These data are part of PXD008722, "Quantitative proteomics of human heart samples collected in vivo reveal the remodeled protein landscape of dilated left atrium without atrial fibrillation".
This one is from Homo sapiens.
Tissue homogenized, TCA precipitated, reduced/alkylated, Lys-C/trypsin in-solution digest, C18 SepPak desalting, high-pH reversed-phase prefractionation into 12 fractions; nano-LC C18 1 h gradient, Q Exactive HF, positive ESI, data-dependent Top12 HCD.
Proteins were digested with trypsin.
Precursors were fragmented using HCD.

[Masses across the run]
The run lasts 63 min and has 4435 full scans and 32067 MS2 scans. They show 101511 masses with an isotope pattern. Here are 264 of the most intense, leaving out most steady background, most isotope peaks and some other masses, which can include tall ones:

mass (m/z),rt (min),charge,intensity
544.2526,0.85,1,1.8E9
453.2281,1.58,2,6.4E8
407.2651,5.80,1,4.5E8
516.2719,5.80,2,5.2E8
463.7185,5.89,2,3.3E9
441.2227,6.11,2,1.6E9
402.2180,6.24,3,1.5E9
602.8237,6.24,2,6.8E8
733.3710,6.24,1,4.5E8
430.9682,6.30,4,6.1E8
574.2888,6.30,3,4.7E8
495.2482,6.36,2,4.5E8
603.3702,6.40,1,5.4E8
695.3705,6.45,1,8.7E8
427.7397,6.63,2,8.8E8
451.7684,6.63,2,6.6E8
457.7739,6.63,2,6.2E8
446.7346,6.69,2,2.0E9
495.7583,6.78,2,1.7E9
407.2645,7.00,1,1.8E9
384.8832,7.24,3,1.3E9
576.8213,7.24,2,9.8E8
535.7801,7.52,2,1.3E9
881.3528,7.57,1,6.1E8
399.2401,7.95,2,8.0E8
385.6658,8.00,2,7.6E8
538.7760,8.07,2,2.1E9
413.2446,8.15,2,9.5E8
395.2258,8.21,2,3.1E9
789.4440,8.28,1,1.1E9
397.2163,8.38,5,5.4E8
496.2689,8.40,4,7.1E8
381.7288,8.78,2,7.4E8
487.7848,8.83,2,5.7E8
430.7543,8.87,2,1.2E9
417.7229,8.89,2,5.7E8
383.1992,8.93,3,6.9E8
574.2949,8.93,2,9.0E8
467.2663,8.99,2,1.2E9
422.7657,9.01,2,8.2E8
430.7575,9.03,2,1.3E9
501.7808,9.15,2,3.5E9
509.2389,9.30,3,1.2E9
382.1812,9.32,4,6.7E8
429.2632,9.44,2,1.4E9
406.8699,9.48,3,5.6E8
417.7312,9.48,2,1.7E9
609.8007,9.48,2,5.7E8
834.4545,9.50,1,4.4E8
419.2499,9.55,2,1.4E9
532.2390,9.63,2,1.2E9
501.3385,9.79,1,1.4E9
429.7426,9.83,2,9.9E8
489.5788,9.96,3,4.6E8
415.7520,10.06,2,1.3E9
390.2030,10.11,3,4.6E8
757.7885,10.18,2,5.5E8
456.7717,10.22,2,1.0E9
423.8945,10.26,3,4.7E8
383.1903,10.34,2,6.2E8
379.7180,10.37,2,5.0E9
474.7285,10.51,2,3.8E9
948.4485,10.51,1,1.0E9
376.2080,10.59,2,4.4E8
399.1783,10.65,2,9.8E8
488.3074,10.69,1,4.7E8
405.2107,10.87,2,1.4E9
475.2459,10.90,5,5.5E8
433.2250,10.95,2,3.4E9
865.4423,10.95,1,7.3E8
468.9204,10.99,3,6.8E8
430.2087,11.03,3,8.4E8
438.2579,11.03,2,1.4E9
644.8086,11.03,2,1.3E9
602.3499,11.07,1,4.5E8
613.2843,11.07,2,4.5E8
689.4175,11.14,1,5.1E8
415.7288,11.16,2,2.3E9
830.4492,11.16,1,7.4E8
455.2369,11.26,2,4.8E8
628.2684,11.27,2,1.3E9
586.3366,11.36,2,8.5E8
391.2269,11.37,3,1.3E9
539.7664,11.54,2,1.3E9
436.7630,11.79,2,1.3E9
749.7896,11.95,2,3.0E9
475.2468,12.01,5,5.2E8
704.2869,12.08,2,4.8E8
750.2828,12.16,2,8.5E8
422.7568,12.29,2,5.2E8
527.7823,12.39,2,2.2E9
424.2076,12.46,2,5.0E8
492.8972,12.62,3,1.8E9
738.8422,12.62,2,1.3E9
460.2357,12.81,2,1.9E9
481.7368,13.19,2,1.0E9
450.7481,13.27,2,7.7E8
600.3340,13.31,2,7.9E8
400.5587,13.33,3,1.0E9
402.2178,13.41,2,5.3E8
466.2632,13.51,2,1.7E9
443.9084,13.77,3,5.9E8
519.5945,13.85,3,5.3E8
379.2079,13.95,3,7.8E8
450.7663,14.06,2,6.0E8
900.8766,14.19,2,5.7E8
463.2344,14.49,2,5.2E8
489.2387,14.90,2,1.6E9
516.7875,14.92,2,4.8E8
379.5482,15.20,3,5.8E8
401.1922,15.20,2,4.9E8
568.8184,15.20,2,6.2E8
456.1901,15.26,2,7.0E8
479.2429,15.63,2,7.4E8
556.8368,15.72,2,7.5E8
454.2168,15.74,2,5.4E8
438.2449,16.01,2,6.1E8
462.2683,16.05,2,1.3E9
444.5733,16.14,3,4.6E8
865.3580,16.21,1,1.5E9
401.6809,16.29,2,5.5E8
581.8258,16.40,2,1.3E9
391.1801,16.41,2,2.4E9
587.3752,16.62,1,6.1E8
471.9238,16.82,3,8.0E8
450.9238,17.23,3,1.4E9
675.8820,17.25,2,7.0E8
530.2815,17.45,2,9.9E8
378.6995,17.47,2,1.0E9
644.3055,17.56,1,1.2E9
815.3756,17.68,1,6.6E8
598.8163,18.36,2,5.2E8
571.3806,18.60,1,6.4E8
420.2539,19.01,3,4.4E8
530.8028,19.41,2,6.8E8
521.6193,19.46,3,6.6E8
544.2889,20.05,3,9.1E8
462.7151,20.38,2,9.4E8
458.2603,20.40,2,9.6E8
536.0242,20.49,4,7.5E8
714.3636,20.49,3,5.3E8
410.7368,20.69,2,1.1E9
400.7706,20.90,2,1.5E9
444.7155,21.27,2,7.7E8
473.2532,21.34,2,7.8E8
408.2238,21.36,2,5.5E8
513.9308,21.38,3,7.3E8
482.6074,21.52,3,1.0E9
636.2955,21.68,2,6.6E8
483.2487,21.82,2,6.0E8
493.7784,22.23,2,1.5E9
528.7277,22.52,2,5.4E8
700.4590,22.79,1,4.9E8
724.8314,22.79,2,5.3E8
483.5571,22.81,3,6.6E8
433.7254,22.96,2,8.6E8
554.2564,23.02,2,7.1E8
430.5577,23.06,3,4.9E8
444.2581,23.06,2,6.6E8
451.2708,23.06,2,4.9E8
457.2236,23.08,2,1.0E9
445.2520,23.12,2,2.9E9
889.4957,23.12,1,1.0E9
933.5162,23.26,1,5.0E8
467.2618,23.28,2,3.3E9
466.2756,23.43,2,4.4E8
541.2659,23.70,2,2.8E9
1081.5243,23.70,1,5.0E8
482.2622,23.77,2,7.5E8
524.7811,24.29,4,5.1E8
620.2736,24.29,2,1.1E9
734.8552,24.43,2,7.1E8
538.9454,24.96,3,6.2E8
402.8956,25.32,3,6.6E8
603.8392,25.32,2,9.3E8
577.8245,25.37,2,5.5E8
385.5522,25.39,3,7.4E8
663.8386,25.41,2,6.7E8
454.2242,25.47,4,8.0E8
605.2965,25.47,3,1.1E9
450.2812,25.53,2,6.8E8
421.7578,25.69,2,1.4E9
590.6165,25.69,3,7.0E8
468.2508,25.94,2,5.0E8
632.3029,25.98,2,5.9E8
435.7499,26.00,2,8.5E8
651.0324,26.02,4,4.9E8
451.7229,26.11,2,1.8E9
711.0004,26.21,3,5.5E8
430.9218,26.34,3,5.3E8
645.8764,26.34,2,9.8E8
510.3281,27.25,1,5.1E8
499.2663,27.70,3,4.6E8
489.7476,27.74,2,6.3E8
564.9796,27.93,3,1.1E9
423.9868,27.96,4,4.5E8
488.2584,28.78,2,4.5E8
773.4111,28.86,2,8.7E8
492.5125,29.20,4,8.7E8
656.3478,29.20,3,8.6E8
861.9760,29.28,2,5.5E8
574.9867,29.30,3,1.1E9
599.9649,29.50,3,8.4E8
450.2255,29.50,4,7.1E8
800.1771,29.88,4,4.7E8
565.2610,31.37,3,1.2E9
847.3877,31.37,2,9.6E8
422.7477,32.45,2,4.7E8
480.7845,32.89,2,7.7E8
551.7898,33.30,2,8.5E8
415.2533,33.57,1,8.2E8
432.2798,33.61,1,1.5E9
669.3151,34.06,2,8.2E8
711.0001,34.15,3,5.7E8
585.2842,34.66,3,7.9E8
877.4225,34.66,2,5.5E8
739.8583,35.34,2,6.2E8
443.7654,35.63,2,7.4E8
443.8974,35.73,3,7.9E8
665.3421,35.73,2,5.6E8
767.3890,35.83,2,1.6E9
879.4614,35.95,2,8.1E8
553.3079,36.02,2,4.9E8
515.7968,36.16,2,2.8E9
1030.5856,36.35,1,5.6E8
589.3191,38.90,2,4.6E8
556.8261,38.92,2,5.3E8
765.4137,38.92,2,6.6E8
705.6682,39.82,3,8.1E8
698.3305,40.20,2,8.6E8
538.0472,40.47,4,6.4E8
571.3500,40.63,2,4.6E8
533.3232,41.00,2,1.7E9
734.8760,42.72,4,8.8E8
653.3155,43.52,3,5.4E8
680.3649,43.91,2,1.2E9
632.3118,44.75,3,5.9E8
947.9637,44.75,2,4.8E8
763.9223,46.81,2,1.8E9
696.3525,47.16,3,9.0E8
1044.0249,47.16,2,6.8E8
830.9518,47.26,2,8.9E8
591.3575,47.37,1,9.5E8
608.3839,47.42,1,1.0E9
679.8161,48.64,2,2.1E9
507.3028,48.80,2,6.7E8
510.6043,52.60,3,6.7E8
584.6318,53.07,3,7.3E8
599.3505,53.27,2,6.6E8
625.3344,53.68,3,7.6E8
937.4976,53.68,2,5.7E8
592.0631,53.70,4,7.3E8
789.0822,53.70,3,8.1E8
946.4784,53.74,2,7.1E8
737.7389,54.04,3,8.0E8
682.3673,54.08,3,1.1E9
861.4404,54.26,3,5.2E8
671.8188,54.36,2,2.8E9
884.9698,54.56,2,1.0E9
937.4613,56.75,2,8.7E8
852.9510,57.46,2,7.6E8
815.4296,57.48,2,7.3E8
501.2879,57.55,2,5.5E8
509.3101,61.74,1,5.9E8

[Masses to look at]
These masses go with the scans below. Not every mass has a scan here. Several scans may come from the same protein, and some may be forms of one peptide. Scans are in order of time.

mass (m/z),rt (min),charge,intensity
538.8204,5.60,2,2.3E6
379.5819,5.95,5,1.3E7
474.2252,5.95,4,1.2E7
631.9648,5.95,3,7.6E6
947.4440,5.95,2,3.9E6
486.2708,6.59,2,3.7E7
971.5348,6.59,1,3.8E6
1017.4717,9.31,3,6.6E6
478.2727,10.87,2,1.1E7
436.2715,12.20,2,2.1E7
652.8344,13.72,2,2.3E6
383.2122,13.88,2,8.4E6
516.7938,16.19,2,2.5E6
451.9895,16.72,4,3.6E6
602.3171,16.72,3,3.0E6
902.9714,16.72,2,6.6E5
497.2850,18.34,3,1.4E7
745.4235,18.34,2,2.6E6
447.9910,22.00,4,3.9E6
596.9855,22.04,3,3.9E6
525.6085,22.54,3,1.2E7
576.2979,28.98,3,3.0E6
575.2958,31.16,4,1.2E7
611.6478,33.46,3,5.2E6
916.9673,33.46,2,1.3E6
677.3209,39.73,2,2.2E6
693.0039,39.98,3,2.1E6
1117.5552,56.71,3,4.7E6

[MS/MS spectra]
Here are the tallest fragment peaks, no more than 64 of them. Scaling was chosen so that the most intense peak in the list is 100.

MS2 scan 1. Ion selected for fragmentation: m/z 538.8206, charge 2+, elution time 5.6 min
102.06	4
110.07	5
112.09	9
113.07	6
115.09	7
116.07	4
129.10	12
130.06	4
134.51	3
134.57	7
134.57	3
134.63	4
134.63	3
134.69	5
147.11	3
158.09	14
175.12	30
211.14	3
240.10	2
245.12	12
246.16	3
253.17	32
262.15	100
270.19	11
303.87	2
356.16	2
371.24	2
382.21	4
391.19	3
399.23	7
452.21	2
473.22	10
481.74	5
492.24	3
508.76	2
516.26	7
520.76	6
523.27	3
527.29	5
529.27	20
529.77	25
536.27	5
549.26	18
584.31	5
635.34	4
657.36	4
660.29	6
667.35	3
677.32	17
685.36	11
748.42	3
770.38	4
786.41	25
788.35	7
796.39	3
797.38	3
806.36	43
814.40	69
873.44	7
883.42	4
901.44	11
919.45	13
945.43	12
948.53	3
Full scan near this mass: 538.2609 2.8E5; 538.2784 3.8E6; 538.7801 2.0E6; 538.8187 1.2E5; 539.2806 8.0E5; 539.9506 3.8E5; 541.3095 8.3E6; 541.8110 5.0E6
Rank 1: KSLLVHHSR
P(correct): 99%
Could also be: -
Matched peaks: Imm-H = 110.07, Imm-R-NH3 = 112.09, y1-NH3 = 158.09, y1 = 175.12, y2-NH3 = 245.12, y2 = 262.15, y4 = 536.27, y5 = 635.34, y6 = 748.42, y8 = 948.53
Likely co-fragmented peptide: LREQGTESR [z=2] - b2 = 270.19, y3 = 391.19, b3 = 399.23, y4 = 492.24, b4 = 527.29, y5 = 549.26, b5 = 584.31, y6 = 677.32, b6 = 685.36, y7 = 806.36, b7 = 814.40, b8 = 901.44

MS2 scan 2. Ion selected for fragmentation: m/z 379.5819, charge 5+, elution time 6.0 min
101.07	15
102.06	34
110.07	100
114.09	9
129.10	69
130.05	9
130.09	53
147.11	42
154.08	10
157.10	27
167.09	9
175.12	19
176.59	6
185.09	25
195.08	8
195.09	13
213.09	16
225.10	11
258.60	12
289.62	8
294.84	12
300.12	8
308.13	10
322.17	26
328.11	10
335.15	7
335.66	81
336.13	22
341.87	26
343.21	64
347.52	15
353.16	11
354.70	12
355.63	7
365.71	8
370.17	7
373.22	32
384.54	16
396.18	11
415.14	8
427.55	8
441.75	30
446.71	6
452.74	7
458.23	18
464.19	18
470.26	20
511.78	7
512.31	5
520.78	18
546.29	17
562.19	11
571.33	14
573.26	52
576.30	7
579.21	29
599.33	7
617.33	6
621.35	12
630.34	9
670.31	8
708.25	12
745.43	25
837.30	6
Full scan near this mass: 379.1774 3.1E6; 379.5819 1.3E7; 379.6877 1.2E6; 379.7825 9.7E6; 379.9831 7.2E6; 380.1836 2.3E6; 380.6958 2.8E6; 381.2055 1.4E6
Rank 1: QSHQDEETGHGQRGSIK
P(correct): 90%
Could also be: -
Matched peaks: a1 = 101.07, Imm-E = 102.06, Imm-H = 110.07, y1-H2O = 129.10, y1-NH3 = 130.09, y1 = 147.11, b5-H2O 2+ = 289.62, y8 3+ = 294.84, b3-H2O = 335.15, b3-NH3 = 336.13, y10 3+ = 347.52, b3 = 353.16, y7 2+ = 373.22, y8 2+ = 441.75, b4-NH3 = 464.19, y9 2+ = 470.26, y10-H2O 2+ = 511.78, y10 2+ = 520.78, y11-H2O 2+ = 576.30, b5-NH3 = 579.21, b6-NH3 = 708.25, y7 = 745.43, b7-NH3 = 837.30
Likely co-fragmented peptide: SPDDPAR [z=2] - y1 = 175.12, b2 = 185.09, b3 = 300.12, y3 = 343.21, b4 = 415.14, y4 = 458.23, y5 = 573.26, y6 = 670.31

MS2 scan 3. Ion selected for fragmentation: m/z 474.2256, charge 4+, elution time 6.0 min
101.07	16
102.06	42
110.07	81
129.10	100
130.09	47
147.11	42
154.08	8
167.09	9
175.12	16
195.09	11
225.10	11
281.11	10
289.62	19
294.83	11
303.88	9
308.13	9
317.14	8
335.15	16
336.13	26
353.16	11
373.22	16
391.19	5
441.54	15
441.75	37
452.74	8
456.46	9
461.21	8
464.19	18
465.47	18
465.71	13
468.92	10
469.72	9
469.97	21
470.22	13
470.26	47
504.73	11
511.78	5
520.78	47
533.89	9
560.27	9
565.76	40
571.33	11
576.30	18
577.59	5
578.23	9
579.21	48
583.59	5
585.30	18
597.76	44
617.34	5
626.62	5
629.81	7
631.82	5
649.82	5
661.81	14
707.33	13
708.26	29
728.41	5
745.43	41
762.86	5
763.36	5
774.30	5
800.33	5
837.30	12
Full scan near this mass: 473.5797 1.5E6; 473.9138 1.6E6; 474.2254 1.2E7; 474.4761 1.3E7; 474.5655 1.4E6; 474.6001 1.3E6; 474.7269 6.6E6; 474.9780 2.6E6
Same neutral mass as scan 2, in a different charge state and at about the same time. The peaks in common include scan 2's b3, y1, y7, y7 2+, y8 2+, y8 3+, y9 2+ and y10 2+.
Rank 1: QSHQDEETGHGQRGSIK
P(correct): 99%
Could also be: -
Matched peaks: a1 = 101.07, Imm-E = 102.06, Imm-H = 110.07, y1-H2O = 129.10, y1-NH3 = 130.09, y1 = 147.11, int GH-CO = 167.09, int GH = 195.09, int SH = 225.10, b5-H2O 2+ = 289.62, y8 3+ = 294.83, b3-H2O = 335.15, b3-NH3 = 336.13, b3 = 353.16, y7 2+ = 373.22, y8 2+ = 441.75, b4-NH3 = 464.19, precursor-H2O 4+ = 469.72, precursor-NH3 4+ = 469.97, precursor-NH3 4+ M+1 = 470.22, y9 2+ = 470.26, y10-H2O 2+ = 511.78, y10 2+ = 520.78, y15 3+ = 560.27, y11-H2O 2+ = 576.30, b5-H2O = 578.23, b5-NH3 = 579.21, y11 2+ = 585.30, y12 2+ = 649.82, y13 2+ = 707.33, b6-NH3 = 708.26, y7-NH3 = 728.41, y7 = 745.43, b7-NH3 = 837.30

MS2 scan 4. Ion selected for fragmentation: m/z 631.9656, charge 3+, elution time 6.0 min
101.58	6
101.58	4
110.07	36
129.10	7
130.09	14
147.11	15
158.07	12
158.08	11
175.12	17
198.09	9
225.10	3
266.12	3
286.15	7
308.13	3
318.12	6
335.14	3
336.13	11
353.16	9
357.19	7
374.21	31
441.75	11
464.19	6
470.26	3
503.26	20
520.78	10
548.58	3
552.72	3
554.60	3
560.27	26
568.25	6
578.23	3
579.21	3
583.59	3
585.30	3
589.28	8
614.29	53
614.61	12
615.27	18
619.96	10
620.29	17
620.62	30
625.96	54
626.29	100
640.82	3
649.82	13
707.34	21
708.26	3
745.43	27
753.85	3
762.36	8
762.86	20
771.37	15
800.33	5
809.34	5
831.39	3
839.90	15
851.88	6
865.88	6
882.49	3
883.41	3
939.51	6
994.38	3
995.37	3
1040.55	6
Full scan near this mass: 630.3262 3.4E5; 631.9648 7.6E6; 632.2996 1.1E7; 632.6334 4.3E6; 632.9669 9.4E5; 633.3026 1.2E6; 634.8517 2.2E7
The same neutral mass as scan 3, at another charge and at about the same time. Recurring here: scan 3's y7, y8 2+, y9 2+, y10 2+, y11 2+, y12 2+, y13 2+ and y15 3+.
Rank 1: QSHQDEETGHGQRGSIK
P(correct): 99%
Could also be: -
Matched peaks: Imm-H = 110.07, y1-H2O = 129.10, y1-NH3 = 130.09, y1 = 147.11, b2-H2O = 198.09, int SH = 225.10, int HQ = 266.12, b3-H2O = 335.14, b3-NH3 = 336.13, b3 = 353.16, y8 2+ = 441.75, b4-NH3 = 464.19, y9 2+ = 470.26, y10 2+ = 520.78, y15 3+ = 560.27, b5-H2O = 578.23, b5-NH3 = 579.21, y11 2+ = 585.30, y16 3+ = 589.28, precursor-H2O 3+ = 625.96, precursor-NH3 3+ = 626.29, y12-H2O 2+ = 640.82, y12 2+ = 649.82, y13 2+ = 707.34, b6-NH3 = 708.26, y7 = 745.43, y14-H2O 2+ = 762.36, y14-NH3 2+ = 762.86, y14 2+ = 771.37, b15-NH3 2+ = 809.34, y15-NH3 2+ = 831.39, y15 2+ = 839.90, b16-NH3 2+ = 865.88, y8 = 882.49, y16 2+ = 883.41, y9 = 939.51, b9-H2O = 994.38, b9-NH3 = 995.37, y10 = 1040.55

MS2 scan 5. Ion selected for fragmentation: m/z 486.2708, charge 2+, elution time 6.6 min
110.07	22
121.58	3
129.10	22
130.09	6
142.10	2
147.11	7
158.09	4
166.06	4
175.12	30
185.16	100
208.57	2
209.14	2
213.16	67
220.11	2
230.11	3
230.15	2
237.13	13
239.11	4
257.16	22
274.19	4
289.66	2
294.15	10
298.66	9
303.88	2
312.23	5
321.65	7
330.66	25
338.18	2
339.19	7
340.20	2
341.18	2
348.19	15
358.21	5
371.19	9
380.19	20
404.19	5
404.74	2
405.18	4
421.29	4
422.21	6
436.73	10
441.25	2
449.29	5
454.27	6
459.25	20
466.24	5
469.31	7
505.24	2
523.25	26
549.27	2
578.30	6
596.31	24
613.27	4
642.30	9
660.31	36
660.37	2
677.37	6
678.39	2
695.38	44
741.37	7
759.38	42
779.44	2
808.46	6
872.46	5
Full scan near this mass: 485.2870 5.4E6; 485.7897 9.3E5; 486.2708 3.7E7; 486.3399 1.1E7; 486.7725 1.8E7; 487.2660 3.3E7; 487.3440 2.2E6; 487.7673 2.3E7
Rank 1: VIVHTQM[+15.9949]K
P(correct): 99%
Could also be: -
Matched peaks: Imm-H = 110.07, y1-H2O = 129.10, y1-NH3 = 130.09, y1 = 147.11, a2 = 185.16, int VH-CO = 209.14, b2 = 213.16, int TQ = 230.11, y2-CH4SO = 230.15, int VH = 237.13, int HT = 239.11, y2 = 294.15, y5-CH4SO 2+ = 298.66, b3 = 312.23, y5-H2O 2+ = 321.65, y5 2+ = 330.66, int VHT = 338.18, y6-CH4SO 2+ = 348.19, y3-CH4SO = 358.21, y6-H2O 2+ = 371.19, y6 2+ = 380.19, y3-H2O = 404.19, y7-CH4SO 2+ = 404.74, y3-NH3 = 405.18, a4 = 421.29, y3 = 422.21, y7 2+ = 436.73, b4 = 449.29, precursor-CH4SO 2+ = 454.27, y4-CH4SO = 459.25, int VHTQ = 466.24, y4-H2O = 505.24, y4 = 523.25, y5-CH4SO = 596.31, y5-H2O = 642.30, y5 = 660.31, b6 = 678.39, y6-CH4SO = 695.38, y6-H2O = 741.37, y6 = 759.38, y7-CH4SO = 808.46, y7 = 872.46

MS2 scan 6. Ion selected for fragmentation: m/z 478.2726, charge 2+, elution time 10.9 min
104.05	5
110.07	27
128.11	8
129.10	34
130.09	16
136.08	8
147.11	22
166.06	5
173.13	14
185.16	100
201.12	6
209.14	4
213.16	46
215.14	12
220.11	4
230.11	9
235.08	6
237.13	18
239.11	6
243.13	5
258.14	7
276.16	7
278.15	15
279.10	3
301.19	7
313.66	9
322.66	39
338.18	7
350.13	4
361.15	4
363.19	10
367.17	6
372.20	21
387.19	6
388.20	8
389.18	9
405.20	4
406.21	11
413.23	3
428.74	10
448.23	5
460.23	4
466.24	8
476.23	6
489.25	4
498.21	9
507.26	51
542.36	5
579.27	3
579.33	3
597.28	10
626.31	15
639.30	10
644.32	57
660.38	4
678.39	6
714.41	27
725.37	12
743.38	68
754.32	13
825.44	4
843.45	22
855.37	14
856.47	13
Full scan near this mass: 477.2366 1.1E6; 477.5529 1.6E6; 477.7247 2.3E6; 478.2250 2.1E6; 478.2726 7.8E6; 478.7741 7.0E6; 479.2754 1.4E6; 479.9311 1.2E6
Relative to scan 5, this peptide measures about 16.00 Da lighter. The peaks in common include scan 5's b2, b6 and y1. Shifted by that mass, divided by the ion's charge: that scan's y2 to 278.15, y3 to 406.21, y4 to 507.26, y5 to 644.32, y5 2+ to 322.66.
Rank 1: VIVHTQMK
P(correct): 99%
Could also be: -
Matched peaks: Imm-M = 104.05, Imm-H = 110.07, y1-H2O = 129.10, y1-NH3 = 130.09, y1 = 147.11, a2 = 185.16, int VH-CO = 209.14, b2 = 213.16, int TQ = 230.11, int VH = 237.13, int HT = 239.11, y2 = 278.15, y5-H2O 2+ = 313.66, y5 2+ = 322.66, int VHT = 338.18, int TQM = 361.15, y6-H2O 2+ = 363.19, int HTQ = 367.17, y6 2+ = 372.20, y3-H2O = 388.20, y3-NH3 = 389.18, y3 = 406.21, y7 2+ = 428.74, int VHTQ = 466.24, y4-H2O = 489.25, int HTQM = 498.21, y4 = 507.26, y5-H2O = 626.31, y5 = 644.32, b6-H2O = 660.38, b6 = 678.39, y6-H2O = 725.37, y6 = 743.38, y7 = 856.47

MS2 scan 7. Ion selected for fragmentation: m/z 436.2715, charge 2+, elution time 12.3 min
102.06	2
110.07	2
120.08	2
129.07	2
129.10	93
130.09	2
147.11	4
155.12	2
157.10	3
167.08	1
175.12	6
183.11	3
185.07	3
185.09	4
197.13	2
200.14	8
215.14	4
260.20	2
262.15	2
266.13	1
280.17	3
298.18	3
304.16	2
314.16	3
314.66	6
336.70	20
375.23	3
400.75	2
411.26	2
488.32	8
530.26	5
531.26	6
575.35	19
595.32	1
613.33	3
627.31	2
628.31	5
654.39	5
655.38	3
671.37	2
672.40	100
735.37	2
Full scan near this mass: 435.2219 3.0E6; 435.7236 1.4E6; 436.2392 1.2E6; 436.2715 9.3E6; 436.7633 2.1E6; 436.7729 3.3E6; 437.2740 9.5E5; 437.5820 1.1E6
Rank 1: AKPSLLSR
P(correct): 99%
Could also be: -
Matched peaks: int PS-CO = 157.10, int PS-H2O = 167.08, y1 = 175.12, b2-NH3 = 183.11, int PS = 185.09, b2 = 200.14, y2 = 262.15, b3-NH3 = 280.17, int PSL = 298.18, y6 2+ = 336.70, y3 = 375.23, y7 2+ = 400.75, int PSLL = 411.26, y4 = 488.32, y5 = 575.35, y6-H2O = 654.39, y6-NH3 = 655.38, y6 = 672.40

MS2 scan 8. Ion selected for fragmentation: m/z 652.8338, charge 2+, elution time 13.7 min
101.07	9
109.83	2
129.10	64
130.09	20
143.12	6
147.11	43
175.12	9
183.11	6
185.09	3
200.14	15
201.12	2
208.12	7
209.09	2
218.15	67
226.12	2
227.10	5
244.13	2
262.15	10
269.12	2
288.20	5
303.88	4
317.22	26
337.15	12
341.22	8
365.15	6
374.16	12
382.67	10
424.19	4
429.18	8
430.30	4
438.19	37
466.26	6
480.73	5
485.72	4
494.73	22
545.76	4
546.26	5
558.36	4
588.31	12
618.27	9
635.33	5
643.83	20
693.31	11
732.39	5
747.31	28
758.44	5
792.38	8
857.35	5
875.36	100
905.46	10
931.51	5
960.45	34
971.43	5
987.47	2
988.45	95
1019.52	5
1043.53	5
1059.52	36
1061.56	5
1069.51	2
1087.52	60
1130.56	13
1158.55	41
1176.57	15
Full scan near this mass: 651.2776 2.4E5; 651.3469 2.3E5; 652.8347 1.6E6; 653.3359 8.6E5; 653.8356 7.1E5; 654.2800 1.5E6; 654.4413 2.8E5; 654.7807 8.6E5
Rank 1: ERTC[+57.0215]AEQIVAK
P(correct): 99%
Could also be: -
Matched peaks: Imm-Q = 101.07, y1-H2O = 129.10, y1-NH3 = 130.09, y1 = 147.11, y2-H2O = 200.14, y2-NH3 = 201.12, y2 = 218.15, b2-NH3 = 269.12, y3 = 317.22, int QIV = 341.22, b6-H2O 2+ = 365.15, b6 2+ = 374.16, b7-H2O 2+ = 429.18, y4 = 430.30, b7 2+ = 438.19, b8-H2O 2+ = 485.72, b8 2+ = 494.73, y5 = 558.36, y10 2+ = 588.31, b5 = 618.27, precursor-H2O 2+ = 643.83, b6 = 747.31, y7 = 758.44, b7-H2O = 857.35, b7 = 875.36, a8 = 960.45, b8-NH3 = 971.43, b8 = 988.45, y9 = 1019.52, a9 = 1059.52, b9-H2O = 1069.51, b9 = 1087.52, a10 = 1130.56, b10 = 1158.55

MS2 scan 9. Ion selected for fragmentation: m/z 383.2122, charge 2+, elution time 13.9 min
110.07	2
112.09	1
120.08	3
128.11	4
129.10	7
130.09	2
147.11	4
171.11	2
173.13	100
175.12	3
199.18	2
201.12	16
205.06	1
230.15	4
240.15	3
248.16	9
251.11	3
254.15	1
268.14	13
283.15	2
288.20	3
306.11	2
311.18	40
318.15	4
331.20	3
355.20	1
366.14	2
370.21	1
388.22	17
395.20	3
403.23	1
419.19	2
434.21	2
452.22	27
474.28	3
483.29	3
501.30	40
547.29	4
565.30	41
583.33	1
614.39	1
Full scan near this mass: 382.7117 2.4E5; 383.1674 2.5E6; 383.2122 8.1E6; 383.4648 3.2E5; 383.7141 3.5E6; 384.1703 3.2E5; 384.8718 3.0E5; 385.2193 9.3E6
Rank 1: SLIGM[+15.9949]TK
P(correct): 99%
Could also be: -
Matched peaks: y1-H2O = 129.10, y1-NH3 = 130.09, y1 = 147.11, int IG = 171.11, a2 = 173.13, b2 = 201.12, int GM[+15.9949] = 205.06, y2-H2O = 230.15, y2 = 248.16, y5 2+ = 283.15, int GM[+15.9949]T = 306.11, int IGM[+15.9949] = 318.15, y3-CH4SO = 331.20, y4-CH4SO = 388.22, y3 = 395.20, int IGM[+15.9949]T = 419.19, y4-H2O = 434.21, y4 = 452.22, y5-CH4SO = 501.30, y5-H2O = 547.29, y5 = 565.30, y6-CH4SO = 614.39

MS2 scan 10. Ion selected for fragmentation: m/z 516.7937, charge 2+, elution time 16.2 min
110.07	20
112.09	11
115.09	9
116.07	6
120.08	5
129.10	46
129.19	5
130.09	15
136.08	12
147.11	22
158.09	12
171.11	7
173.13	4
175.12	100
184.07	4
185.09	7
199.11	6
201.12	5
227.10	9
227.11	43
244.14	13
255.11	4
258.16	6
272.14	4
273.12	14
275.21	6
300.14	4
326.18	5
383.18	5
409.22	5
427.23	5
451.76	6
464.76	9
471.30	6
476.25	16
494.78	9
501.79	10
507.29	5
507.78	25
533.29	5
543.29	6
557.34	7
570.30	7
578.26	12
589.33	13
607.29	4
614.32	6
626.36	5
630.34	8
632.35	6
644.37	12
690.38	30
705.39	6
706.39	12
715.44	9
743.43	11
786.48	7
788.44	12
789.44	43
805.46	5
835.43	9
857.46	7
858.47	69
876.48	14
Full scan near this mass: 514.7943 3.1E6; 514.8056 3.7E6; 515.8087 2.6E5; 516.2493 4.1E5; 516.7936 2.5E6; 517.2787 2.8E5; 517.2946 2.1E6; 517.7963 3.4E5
Rank 1: SRVTISVDR
P(correct): 99%
Could also be: -
Matched peaks: Imm-R-NH3 = 112.09, y1-NH3 = 158.09, int VT-CO = 173.13, y1 = 175.12, int VT = 201.12, b2-NH3 = 227.11, b2 = 244.14, y2-NH3 = 273.12, b3-NH3 = 326.18, b4-NH3 = 427.23, y8-NH3 2+ = 464.76, y4 = 476.25, precursor-H2O 2+ = 507.78, b5 = 557.34, y5 = 589.33, b6-H2O = 626.36, b6 = 644.37, y6 = 690.38, a7 = 715.44, b7 = 743.43, y7 = 789.44, b8 = 858.47

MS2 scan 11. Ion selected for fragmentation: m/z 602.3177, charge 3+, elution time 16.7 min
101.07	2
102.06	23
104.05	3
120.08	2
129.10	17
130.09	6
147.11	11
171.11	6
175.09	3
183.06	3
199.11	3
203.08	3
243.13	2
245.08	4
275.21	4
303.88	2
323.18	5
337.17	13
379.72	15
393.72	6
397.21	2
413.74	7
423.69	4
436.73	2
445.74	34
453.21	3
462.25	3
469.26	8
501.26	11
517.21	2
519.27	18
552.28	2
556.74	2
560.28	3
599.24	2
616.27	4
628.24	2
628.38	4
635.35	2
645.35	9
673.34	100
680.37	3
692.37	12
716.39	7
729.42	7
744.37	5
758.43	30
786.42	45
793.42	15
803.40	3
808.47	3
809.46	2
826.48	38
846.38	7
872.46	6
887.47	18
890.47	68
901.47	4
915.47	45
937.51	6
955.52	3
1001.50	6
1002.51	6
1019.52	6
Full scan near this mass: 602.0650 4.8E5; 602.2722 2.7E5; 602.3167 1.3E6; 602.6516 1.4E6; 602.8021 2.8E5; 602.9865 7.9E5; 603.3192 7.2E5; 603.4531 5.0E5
Rank 1: ARAYGPGIEPTGNM[+15.9949]VKK
P(correct): 99%
Could also be: -
Matched peaks: Imm-E = 102.06, Imm-M = 104.05, y1-H2O = 129.10, y1-NH3 = 130.09, y1 = 147.11, int GI = 171.11, int PT = 199.11, int IE = 243.13, y2 = 275.21, b7 2+ = 337.17, b8 2+ = 393.72, y7 2+ = 397.21, y8-CH4SO 2+ = 413.74, y8-H2O 2+ = 436.73, y8 2+ = 445.74, b4 = 462.25, b5-H2O = 501.26, int PTGNM[+15.9949] = 517.21, b5 = 519.27, int PTGNM[+15.9949]V = 616.27, y6-CH4SO = 628.38, y5 = 635.35, b7 = 673.34, y6 = 692.37, y7-CH4SO = 729.42, a8 = 758.43, b8 = 786.42, y7 = 793.42, y8-CH4SO = 826.48, y8-H2O = 872.46, a9 = 887.47, y8 = 890.47, b9 = 915.47, y9-CH4SO = 955.52, y9-H2O = 1001.50, y9-H2O M+1 = 1002.51, y9 = 1019.52

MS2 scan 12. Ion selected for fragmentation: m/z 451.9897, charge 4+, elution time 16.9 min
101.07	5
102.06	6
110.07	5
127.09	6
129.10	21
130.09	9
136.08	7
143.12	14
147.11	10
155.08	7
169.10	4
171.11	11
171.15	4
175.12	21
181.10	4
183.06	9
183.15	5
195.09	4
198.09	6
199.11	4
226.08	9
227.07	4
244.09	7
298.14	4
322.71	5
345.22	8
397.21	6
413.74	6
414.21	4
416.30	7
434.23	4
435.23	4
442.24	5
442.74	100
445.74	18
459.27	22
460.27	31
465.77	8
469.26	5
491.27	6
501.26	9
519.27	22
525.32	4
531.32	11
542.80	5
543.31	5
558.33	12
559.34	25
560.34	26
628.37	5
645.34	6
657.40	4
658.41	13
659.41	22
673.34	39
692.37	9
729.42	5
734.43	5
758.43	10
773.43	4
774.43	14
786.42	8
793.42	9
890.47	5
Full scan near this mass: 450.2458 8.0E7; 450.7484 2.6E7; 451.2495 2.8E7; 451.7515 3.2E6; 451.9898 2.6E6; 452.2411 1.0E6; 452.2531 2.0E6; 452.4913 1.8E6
The same neutral mass as scan 11, in a different charge state and at about the same time. The peaks in common include scan 11's b7, b8, y1, y6, y7, y7 2+, y8 and y8 2+.
Rank 1: ARAYGPGIEPTGNM[+15.9949]VKK
P(correct): 90%
Could also be: -
Matched peaks: Imm-E = 102.06, y1-H2O = 129.10, y1-NH3 = 130.09, Imm-Y = 136.08, y1 = 147.11, y7 2+ = 397.21, y8-CH4SO 2+ = 413.74, y16 4+ = 434.23, y8 2+ = 445.74, a5 = 491.27, b5-H2O = 501.26, b5 = 519.27, y6-CH4SO = 628.37, a7 = 645.34, b7 = 673.34, y6 = 692.37, y7-CH4SO = 729.42, a8 = 758.43, b8 = 786.42, y7 = 793.42, y8 = 890.47
Likely co-fragmented peptide: QDVVNAVR [z=2] - y1 = 175.12, b2 = 244.09, y3 = 345.22, y4 = 459.27, y5 = 558.33, y6 = 657.40

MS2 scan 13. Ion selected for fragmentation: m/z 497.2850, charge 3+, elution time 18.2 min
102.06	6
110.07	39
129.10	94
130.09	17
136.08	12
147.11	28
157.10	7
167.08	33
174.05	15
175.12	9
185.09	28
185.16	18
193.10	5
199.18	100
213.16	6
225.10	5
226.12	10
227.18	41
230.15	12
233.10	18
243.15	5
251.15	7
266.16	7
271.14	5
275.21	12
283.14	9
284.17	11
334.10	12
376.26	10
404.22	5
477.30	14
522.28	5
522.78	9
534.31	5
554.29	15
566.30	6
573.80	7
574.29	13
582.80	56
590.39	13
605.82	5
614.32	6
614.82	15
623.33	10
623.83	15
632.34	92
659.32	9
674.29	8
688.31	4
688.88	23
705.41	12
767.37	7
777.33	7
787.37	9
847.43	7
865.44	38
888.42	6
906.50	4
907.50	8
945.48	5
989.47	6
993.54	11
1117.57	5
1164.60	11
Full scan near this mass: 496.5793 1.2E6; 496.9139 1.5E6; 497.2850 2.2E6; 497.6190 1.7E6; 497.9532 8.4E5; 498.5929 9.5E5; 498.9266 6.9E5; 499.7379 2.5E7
Rank 1: LLVGNKC[+57.0215]DLTTKK
P(correct): 99%
Could also be: -
Matched peaks: y1-H2O = 129.10, y1-NH3 = 130.09, y1 = 147.11, int VG = 157.10, int LV-CO = 185.16, a2 = 199.18, int LV = 213.16, b2 = 227.18, y4-H2O 2+ = 230.15, int NK = 243.15, int VGN = 271.14, y2 = 275.21, y3 = 376.26, y4 = 477.30, y9 2+ = 554.29, y10-H2O 2+ = 573.80, y10-NH3 2+ = 574.29, y10 2+ = 582.80, y5 = 590.39, y11-H2O 2+ = 623.33, y11-NH3 2+ = 623.83, y11 2+ = 632.34, y12 2+ = 688.88, y6 = 705.41, y7-H2O = 847.43, y7 = 865.44, y8 = 993.54, y10 = 1164.60

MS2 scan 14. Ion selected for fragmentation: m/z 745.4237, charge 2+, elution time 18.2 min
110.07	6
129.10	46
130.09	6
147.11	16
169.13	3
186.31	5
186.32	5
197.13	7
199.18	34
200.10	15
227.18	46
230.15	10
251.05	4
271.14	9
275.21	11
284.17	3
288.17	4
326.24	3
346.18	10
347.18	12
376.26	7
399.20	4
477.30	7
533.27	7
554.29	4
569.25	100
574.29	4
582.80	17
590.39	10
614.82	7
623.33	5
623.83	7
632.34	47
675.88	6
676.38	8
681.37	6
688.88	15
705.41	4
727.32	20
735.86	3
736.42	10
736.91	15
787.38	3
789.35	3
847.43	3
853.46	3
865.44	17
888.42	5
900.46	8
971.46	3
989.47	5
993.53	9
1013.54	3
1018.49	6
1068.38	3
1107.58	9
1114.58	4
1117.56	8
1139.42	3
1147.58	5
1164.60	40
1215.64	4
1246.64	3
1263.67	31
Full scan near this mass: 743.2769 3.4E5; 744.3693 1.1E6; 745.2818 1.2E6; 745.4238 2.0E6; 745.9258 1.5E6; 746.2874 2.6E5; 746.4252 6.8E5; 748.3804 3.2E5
The same neutral mass as scan 13, in a different charge state and at about the same time. Recurring here: scan 13's y6, y7, y8, y9 2+, y10, y10 2+, y11 2+ and y12 2+.
Rank 1: LLVGNKC[+57.0215]DLTTKK
P(correct): 99%
Could also be: -
Matched peaks: y1-H2O = 129.10, y1-NH3 = 130.09, y1 = 147.11, a2 = 199.18, b2 = 227.18, int TK = 230.15, int VGN = 271.14, y2 = 275.21, b3 = 326.24, y3 = 376.26, y4 = 477.30, y9 2+ = 554.29, y10-NH3 2+ = 574.29, y10 2+ = 582.80, y5 = 590.39, y11-H2O 2+ = 623.33, y11-NH3 2+ = 623.83, y11 2+ = 632.34, y12 2+ = 688.88, y6 = 705.41, precursor-H2O 2+ = 736.42, precursor-NH3 2+ = 736.91, y7-H2O = 847.43, y7 = 865.44, b8 = 900.46, y8 = 993.53, b9 = 1013.54, y9 = 1107.58, b10 = 1114.58, y10-NH3 = 1147.58, y10 = 1164.60, b11 = 1215.64, y11-NH3 = 1246.64, y11 = 1263.67

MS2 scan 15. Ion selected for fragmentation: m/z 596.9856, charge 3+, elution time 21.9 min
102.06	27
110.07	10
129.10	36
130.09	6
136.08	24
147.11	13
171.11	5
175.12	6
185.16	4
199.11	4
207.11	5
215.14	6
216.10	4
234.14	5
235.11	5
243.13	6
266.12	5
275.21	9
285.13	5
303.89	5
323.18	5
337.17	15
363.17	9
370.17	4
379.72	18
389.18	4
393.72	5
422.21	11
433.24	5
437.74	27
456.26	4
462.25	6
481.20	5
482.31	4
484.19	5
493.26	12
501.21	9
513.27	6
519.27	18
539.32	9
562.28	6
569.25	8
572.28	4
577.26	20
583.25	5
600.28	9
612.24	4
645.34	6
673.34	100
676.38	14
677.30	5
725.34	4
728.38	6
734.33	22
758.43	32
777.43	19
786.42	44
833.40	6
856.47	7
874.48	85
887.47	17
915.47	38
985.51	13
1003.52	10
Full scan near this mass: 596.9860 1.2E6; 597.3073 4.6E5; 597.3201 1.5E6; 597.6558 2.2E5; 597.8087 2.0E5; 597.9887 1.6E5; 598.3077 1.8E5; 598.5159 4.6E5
Compared with scan 12, the neutral mass is about 15.99 Da lighter. The peaks in common include scan 12's b5, b7, b8 and y1. Shifted by that mass, divided by the ion's charge: that scan's y6 to 676.38, y7 to 777.43, y8 to 874.48, y8 2+ to 437.74.
Rank 1: ARAYGPGIEPTGNMVKK
P(correct): 99%
Could also be: -
Matched peaks: Imm-E = 102.06, y1-H2O = 129.10, y1-NH3 = 130.09, Imm-Y = 136.08, y1 = 147.11, int GI = 171.11, int PT = 199.11, int AY-CO = 207.11, int IE-CO = 215.14, int AY = 235.11, int IE = 243.13, y2 = 275.21, b7 2+ = 337.17, int PTGN = 370.17, int AYGP = 389.18, b8 2+ = 393.72, y8 2+ = 437.74, b4 = 462.25, y9-H2O 2+ = 493.26, int PTGNM = 501.21, b5 = 519.27, int PTGNMV = 600.28, a7 = 645.34, b7 = 673.34, y6 = 676.38, a8 = 758.43, y7 = 777.43, b8 = 786.42, y8-H2O = 856.47, y8 = 874.48, a9 = 887.47, b9 = 915.47, y9-H2O = 985.51, y9 = 1003.52

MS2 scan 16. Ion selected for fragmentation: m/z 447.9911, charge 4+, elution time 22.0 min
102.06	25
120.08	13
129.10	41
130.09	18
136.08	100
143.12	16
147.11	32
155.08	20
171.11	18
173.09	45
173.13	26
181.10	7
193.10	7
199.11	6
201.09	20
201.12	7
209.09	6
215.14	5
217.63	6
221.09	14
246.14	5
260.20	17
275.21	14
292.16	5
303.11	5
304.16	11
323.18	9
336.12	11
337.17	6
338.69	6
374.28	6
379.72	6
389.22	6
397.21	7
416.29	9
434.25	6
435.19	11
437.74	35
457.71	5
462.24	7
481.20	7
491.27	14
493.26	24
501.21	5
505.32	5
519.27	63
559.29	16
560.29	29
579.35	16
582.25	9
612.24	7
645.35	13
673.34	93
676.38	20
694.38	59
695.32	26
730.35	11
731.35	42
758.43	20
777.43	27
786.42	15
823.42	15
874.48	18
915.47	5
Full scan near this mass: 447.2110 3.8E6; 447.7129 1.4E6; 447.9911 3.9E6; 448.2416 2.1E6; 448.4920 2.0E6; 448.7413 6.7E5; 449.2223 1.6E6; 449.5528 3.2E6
Same neutral mass as scan 15, in a different charge state and at about the same time. Recurring here: scan 15's b8, b9, y1, y2, y6, y7, y8 and y8 2+.
Rank 1: ARAYGPGIEPTGNMVKK
P(correct): 99%
Could also be: -
Matched peaks: Imm-E = 102.06, y1-H2O = 129.10, y1-NH3 = 130.09, Imm-Y = 136.08, int GI-CO = 143.12, y1 = 147.11, int GP = 155.08, int GI = 171.11, int PT-H2O = 181.10, int YG-CO = 193.10, int PT = 199.11, int YG = 221.09, y2 = 275.21, y8 3+ = 292.16, int GNM = 303.11, b7 2+ = 337.17, y6 2+ = 338.69, y3 = 374.28, y7 2+ = 389.22, int PGIE = 397.21, a4 = 434.25, y8 2+ = 437.74, b4 = 462.24, a5 = 491.27, y9-H2O 2+ = 493.26, int PTGNM = 501.21, y4 = 505.32, b5 = 519.27, a7 = 645.35, b7 = 673.34, y6 = 676.38, a8 = 758.43, y7 = 777.43, b8 = 786.42, y8 = 874.48, b9 = 915.47

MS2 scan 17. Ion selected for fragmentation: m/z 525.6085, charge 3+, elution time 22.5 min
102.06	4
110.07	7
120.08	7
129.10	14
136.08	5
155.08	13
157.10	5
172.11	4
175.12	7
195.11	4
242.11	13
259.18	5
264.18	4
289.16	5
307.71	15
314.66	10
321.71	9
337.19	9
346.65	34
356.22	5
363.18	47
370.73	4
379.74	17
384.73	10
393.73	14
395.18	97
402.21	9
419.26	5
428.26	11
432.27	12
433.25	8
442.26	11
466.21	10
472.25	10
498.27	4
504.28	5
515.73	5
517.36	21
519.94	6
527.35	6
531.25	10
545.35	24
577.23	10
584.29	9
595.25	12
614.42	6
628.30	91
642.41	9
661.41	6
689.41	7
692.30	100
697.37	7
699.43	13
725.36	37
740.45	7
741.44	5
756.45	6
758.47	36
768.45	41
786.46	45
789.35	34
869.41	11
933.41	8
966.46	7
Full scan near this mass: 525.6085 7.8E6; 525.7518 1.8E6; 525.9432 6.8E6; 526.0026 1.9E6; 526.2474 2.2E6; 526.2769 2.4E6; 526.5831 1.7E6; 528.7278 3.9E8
Rank 1: RFKIPGSPPESM[+15.9949]GR
P(correct): 99%
Could also be: -
Matched peaks: Imm-E = 102.06, Imm-F = 120.08, int PG = 155.08, y1 = 175.12, int PP = 195.11, int PGS = 242.11, b4-H2O 2+ = 264.18, y6-CH4SO 2+ = 314.66, b5 2+ = 321.71, y6 2+ = 346.65, y7-CH4SO 2+ = 363.18, b7-H2O 2+ = 384.73, b7 2+ = 393.73, y7 2+ = 395.18, y4-CH4SO = 402.21, b3 = 432.27, b8-H2O 2+ = 433.25, b8 2+ = 442.26, y4 = 466.21, precursor-CH4SO 3+ = 504.28, y10 2+ = 515.73, a4 = 517.36, b4-H2O = 527.35, y5-CH4SO = 531.25, b4 = 545.35, y5 = 595.25, y6-CH4SO = 628.30, b5 = 642.41, y6 = 692.30, b6 = 699.43, y7-CH4SO = 725.36, a7 = 758.47, b7-H2O = 768.45, b7 = 786.46, y7 = 789.35, y9-CH4SO = 869.41, y9 = 933.41, y10-CH4SO = 966.46

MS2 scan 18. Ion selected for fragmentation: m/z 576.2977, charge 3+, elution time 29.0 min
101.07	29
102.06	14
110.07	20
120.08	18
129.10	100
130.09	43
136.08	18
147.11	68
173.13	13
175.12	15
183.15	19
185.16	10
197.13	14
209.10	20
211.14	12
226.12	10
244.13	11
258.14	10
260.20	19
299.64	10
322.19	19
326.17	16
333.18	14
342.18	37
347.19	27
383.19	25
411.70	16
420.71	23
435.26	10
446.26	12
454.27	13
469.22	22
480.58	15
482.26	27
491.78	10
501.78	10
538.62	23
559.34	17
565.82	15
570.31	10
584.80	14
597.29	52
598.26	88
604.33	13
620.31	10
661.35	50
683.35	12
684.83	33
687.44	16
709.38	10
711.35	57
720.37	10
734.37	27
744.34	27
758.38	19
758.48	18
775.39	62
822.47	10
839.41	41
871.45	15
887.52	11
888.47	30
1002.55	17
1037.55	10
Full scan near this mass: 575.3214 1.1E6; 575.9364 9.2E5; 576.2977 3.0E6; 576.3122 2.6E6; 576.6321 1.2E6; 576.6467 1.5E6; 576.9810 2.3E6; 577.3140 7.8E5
Rank 1: AHIM[+15.9949]EIQLNGGTVAEK
P(correct): 99%
Could also be: -
Matched peaks: Imm-Q = 101.07, Imm-E = 102.06, Imm-H = 110.07, y1-H2O = 129.10, y1-NH3 = 130.09, y1 = 147.11, b2 = 209.10, y2-H2O = 258.14, b5 2+ = 299.64, b3 = 322.19, y3 = 347.19, y4 = 446.26, b4 = 469.22, b5 = 598.26, y6 = 604.33, y7 = 661.35, a6 = 683.35, b6 = 711.35, y8 = 775.39, b7 = 839.41, y9-NH3 = 871.45, y9 = 888.47

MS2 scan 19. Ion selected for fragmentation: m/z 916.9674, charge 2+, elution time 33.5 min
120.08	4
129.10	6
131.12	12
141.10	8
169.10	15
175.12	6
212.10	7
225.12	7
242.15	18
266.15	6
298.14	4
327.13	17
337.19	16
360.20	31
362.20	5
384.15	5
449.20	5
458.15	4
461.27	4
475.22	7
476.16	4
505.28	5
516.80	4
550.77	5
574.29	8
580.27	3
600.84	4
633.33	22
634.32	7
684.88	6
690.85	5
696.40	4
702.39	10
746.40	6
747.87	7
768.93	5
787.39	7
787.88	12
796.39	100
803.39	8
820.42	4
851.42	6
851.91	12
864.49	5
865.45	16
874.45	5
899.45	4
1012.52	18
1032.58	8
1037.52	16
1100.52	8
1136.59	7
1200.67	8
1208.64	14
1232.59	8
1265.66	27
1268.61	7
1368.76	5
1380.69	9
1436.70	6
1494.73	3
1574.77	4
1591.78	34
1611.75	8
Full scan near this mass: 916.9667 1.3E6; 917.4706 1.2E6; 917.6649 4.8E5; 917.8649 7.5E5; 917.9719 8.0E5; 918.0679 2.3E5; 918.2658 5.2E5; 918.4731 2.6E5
Rank 1: IQPNDGPVFYKVDGQR
P(correct): 99%
Could also be: -
Matched peaks: Imm-F = 120.08, y1 = 175.12, int PN = 212.10, b2-NH3 = 225.12, b2 = 242.15, int PND = 327.13, y3 = 360.20, int PNDG = 384.15, y4 = 475.22, y5 = 574.29, int PNDGPV = 580.27, y11 2+ = 633.33, y12 2+ = 690.85, y6 = 702.39, y13 2+ = 747.87, y14-H2O 2+ = 787.39, y14-NH3 2+ = 787.88, y14 2+ = 796.39, y15-H2O 2+ = 851.42, y15-NH3 2+ = 851.91, y7 = 865.45, y8 = 1012.52, y10 = 1208.64, y11 = 1265.66, y12 = 1380.69, y13 = 1494.73, y14-NH3 = 1574.77, y14 = 1591.78

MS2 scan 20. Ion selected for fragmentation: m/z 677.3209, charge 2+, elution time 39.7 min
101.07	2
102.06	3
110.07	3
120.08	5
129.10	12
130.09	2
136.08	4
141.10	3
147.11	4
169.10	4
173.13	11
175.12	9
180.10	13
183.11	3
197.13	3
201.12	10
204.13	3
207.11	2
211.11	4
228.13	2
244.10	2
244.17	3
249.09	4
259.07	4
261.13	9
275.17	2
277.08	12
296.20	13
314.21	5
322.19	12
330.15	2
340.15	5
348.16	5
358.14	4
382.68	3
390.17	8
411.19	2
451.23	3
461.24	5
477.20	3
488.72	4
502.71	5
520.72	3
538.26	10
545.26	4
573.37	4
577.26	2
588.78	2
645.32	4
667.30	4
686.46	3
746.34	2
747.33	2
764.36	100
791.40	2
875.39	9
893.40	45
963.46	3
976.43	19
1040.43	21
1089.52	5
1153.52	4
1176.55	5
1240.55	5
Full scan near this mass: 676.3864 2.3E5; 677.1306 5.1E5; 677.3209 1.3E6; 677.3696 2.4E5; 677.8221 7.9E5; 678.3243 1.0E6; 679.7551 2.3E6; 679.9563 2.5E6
Rank 1: LSLM[+15.9949]EPESEFR
P(correct): 99%
Could also be: -
Matched peaks: Imm-E = 102.06, Imm-F = 120.08, a2 = 173.13, y1 = 175.12, b2-H2O = 183.11, b2 = 201.12, int M[+15.9949]E-CO = 249.09, int M[+15.9949]E-H2O = 259.07, int LM[+15.9949] = 261.13, int M[+15.9949]E = 277.08, b3-H2O = 296.20, b3 = 314.21, y2 = 322.19, int SLM[+15.9949]-H2O = 330.15, int SLM[+15.9949] = 348.16, y6 2+ = 382.68, int LM[+15.9949]E = 390.17, y3 = 451.23, b4 = 461.24, int SLM[+15.9949]E = 477.20, y8-CH4SO 2+ = 488.72, y8 2+ = 520.72, y4 = 538.26, y9-CH4SO 2+ = 545.26, y9 2+ = 577.26, precursor-CH4SO 2+ = 645.32, y5 = 667.30, y6-H2O = 746.34, y6-NH3 = 747.33, y6 = 764.36, y7-H2O = 875.39, y7 = 893.40, y8-CH4SO = 976.43, y8 = 1040.43, y9-CH4SO = 1089.52, y9 = 1153.52, y10-CH4SO = 1176.55, y10 = 1240.55

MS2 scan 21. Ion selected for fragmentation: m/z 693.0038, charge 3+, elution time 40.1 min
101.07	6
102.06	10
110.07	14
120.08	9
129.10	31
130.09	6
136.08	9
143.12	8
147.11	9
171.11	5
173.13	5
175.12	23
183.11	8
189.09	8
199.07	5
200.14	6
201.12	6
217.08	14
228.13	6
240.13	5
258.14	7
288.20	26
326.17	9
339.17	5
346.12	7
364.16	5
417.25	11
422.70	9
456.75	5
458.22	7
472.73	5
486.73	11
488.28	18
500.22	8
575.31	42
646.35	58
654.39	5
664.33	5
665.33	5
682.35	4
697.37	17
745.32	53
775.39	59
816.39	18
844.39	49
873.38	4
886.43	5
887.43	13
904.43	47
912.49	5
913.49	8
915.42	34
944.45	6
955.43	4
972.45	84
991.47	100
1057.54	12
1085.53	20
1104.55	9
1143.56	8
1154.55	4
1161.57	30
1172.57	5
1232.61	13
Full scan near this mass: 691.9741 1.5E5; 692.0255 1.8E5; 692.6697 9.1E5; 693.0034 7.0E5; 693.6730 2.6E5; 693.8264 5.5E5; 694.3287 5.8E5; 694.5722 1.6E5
Rank 1: NRN[+0.9840]NSTGVAGLSEEASAELR at M+1
P(correct): 30%
Could also be: NRNN[+0.9840]STGVAGLSEEASAELR at M+1 (30%); N[+0.9840]RNNSTGVAGLSEEASAELR at M+1 (25%)
Matched peaks (first sequence): Imm-E = 102.06, int VA-CO = 143.12, int VA = 171.11, int LS-CO = 173.13, y1 = 175.12, int LS-H2O = 183.11, int ST = 189.09, int SE-H2O = 199.07, int LS = 201.12, int SE = 217.08, int GVA = 228.13, int TGV-H2O = 240.13, int TGV = 258.14, y2 = 288.20, int SEE = 346.12, b7-H2O 2+ = 364.16, y3 = 417.25, b8 2+ = 422.70, b9 2+ = 458.22, b10 2+ = 486.73, y4 = 488.28, b4 = 500.22, y5 = 575.31, y6 = 646.35, b7 = 745.32, y7 = 775.39, a8 = 816.39, b8 = 844.39, y8-H2O = 886.43, a9 = 887.43, y8 = 904.43, b9 = 915.42, a10 = 944.45, b10 = 972.45, y9 = 991.47, a11 = 1057.54, b11 = 1085.53, y10 = 1104.55, y11-H2O = 1143.56, b12-H2O = 1154.55, y11 = 1161.57, b12 = 1172.57, y12 = 1232.61

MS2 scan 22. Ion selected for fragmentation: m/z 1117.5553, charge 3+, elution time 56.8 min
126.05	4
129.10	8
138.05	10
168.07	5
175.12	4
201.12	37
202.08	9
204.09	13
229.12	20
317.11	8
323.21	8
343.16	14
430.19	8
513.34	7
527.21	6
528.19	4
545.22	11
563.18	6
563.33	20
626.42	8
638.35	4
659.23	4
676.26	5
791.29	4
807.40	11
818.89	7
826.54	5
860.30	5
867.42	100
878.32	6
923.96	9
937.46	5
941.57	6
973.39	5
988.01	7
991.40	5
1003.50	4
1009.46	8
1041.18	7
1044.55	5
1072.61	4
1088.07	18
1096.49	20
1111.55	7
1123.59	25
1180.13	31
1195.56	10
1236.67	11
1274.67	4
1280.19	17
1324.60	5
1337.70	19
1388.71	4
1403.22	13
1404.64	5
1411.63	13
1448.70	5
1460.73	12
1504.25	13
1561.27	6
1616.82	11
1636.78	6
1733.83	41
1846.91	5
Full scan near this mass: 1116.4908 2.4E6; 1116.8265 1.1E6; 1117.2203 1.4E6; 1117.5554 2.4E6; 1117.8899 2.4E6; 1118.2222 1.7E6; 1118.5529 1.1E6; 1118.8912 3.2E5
Rank 1: no peptide assigned

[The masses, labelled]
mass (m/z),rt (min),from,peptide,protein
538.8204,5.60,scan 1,KSLLVHHSR,RPL3L
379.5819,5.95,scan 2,QSHQDEETGHGQRGSIK,HRC
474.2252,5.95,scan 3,QSHQDEETGHGQRGSIK,HRC
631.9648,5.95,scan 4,QSHQDEETGHGQRGSIK,HRC
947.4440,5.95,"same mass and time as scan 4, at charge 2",QSHQDEETGHGQRGSIK,HRC
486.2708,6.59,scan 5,VIVHTQM[+15.9949]K,RPL3L
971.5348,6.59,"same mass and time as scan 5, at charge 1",VIVHTQM[+15.9949]K,RPL3L
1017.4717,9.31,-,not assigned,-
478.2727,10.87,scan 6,VIVHTQMK,RPL3L
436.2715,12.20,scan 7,AKPSLLSR,PLIN1
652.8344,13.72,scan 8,ERTC[+57.0215]AEQIVAK,ARHGEF12
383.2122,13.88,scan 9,SLIGM[+15.9949]TK,SNX1
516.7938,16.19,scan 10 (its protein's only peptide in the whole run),SRVTISVDR,IGHV4-30-2 (rests on one peptide)
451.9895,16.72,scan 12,ARAYGPGIEPTGNM[+15.9949]VKK,FLNA
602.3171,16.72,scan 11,ARAYGPGIEPTGNM[+15.9949]VKK,FLNA
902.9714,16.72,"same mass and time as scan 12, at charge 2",ARAYGPGIEPTGNM[+15.9949]VKK,FLNA
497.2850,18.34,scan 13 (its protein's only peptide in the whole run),LLVGNKC[+57.0215]DLTTKK,RAB1A (rests on one peptide)
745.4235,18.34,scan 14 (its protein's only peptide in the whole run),LLVGNKC[+57.0215]DLTTKK,RAB1A (rests on one peptide)
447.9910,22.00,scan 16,ARAYGPGIEPTGNMVKK,FLNA
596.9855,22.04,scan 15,ARAYGPGIEPTGNMVKK,FLNA
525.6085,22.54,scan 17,RFKIPGSPPESM[+15.9949]GR,GDI2
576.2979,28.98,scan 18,AHIM[+15.9949]EIQLNGGTVAEK,RPL3L
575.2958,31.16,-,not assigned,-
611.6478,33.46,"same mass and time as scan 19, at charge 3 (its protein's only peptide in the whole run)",IQPNDGPVFYKVDGQR,CNRIP1 (rests on one peptide)
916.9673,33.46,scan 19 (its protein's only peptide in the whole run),IQPNDGPVFYKVDGQR,CNRIP1 (rests on one peptide)
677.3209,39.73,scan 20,LSLM[+15.9949]EPESEFR,PLIN1
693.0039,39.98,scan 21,NRN[+0.9840]NSTGVAGLSEEASAELR at M+1 (uncertain),HRC
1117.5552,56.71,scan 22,not assigned,-

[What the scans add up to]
- Scans 1, 5, 6 and 18: 3 peptides of Ribosomal protein uL3-like (RPL3L, Q92901). These scans cover residues 162-169, 178-193 and 349-357 of its 407 residues.
- Scans 2, 3, 4 and 21: 2 peptides of Sarcoplasmic reticulum histidine-rich calcium-binding protein (HRC, P23327). These scans cover residues 39-58 and 443-459 of its 699 residues.
- Scans 7 and 20: 2 peptides of Perilipin-1 (PLIN1, O60240). These scans cover residues 214-221 and 407-417 of its 522 residues.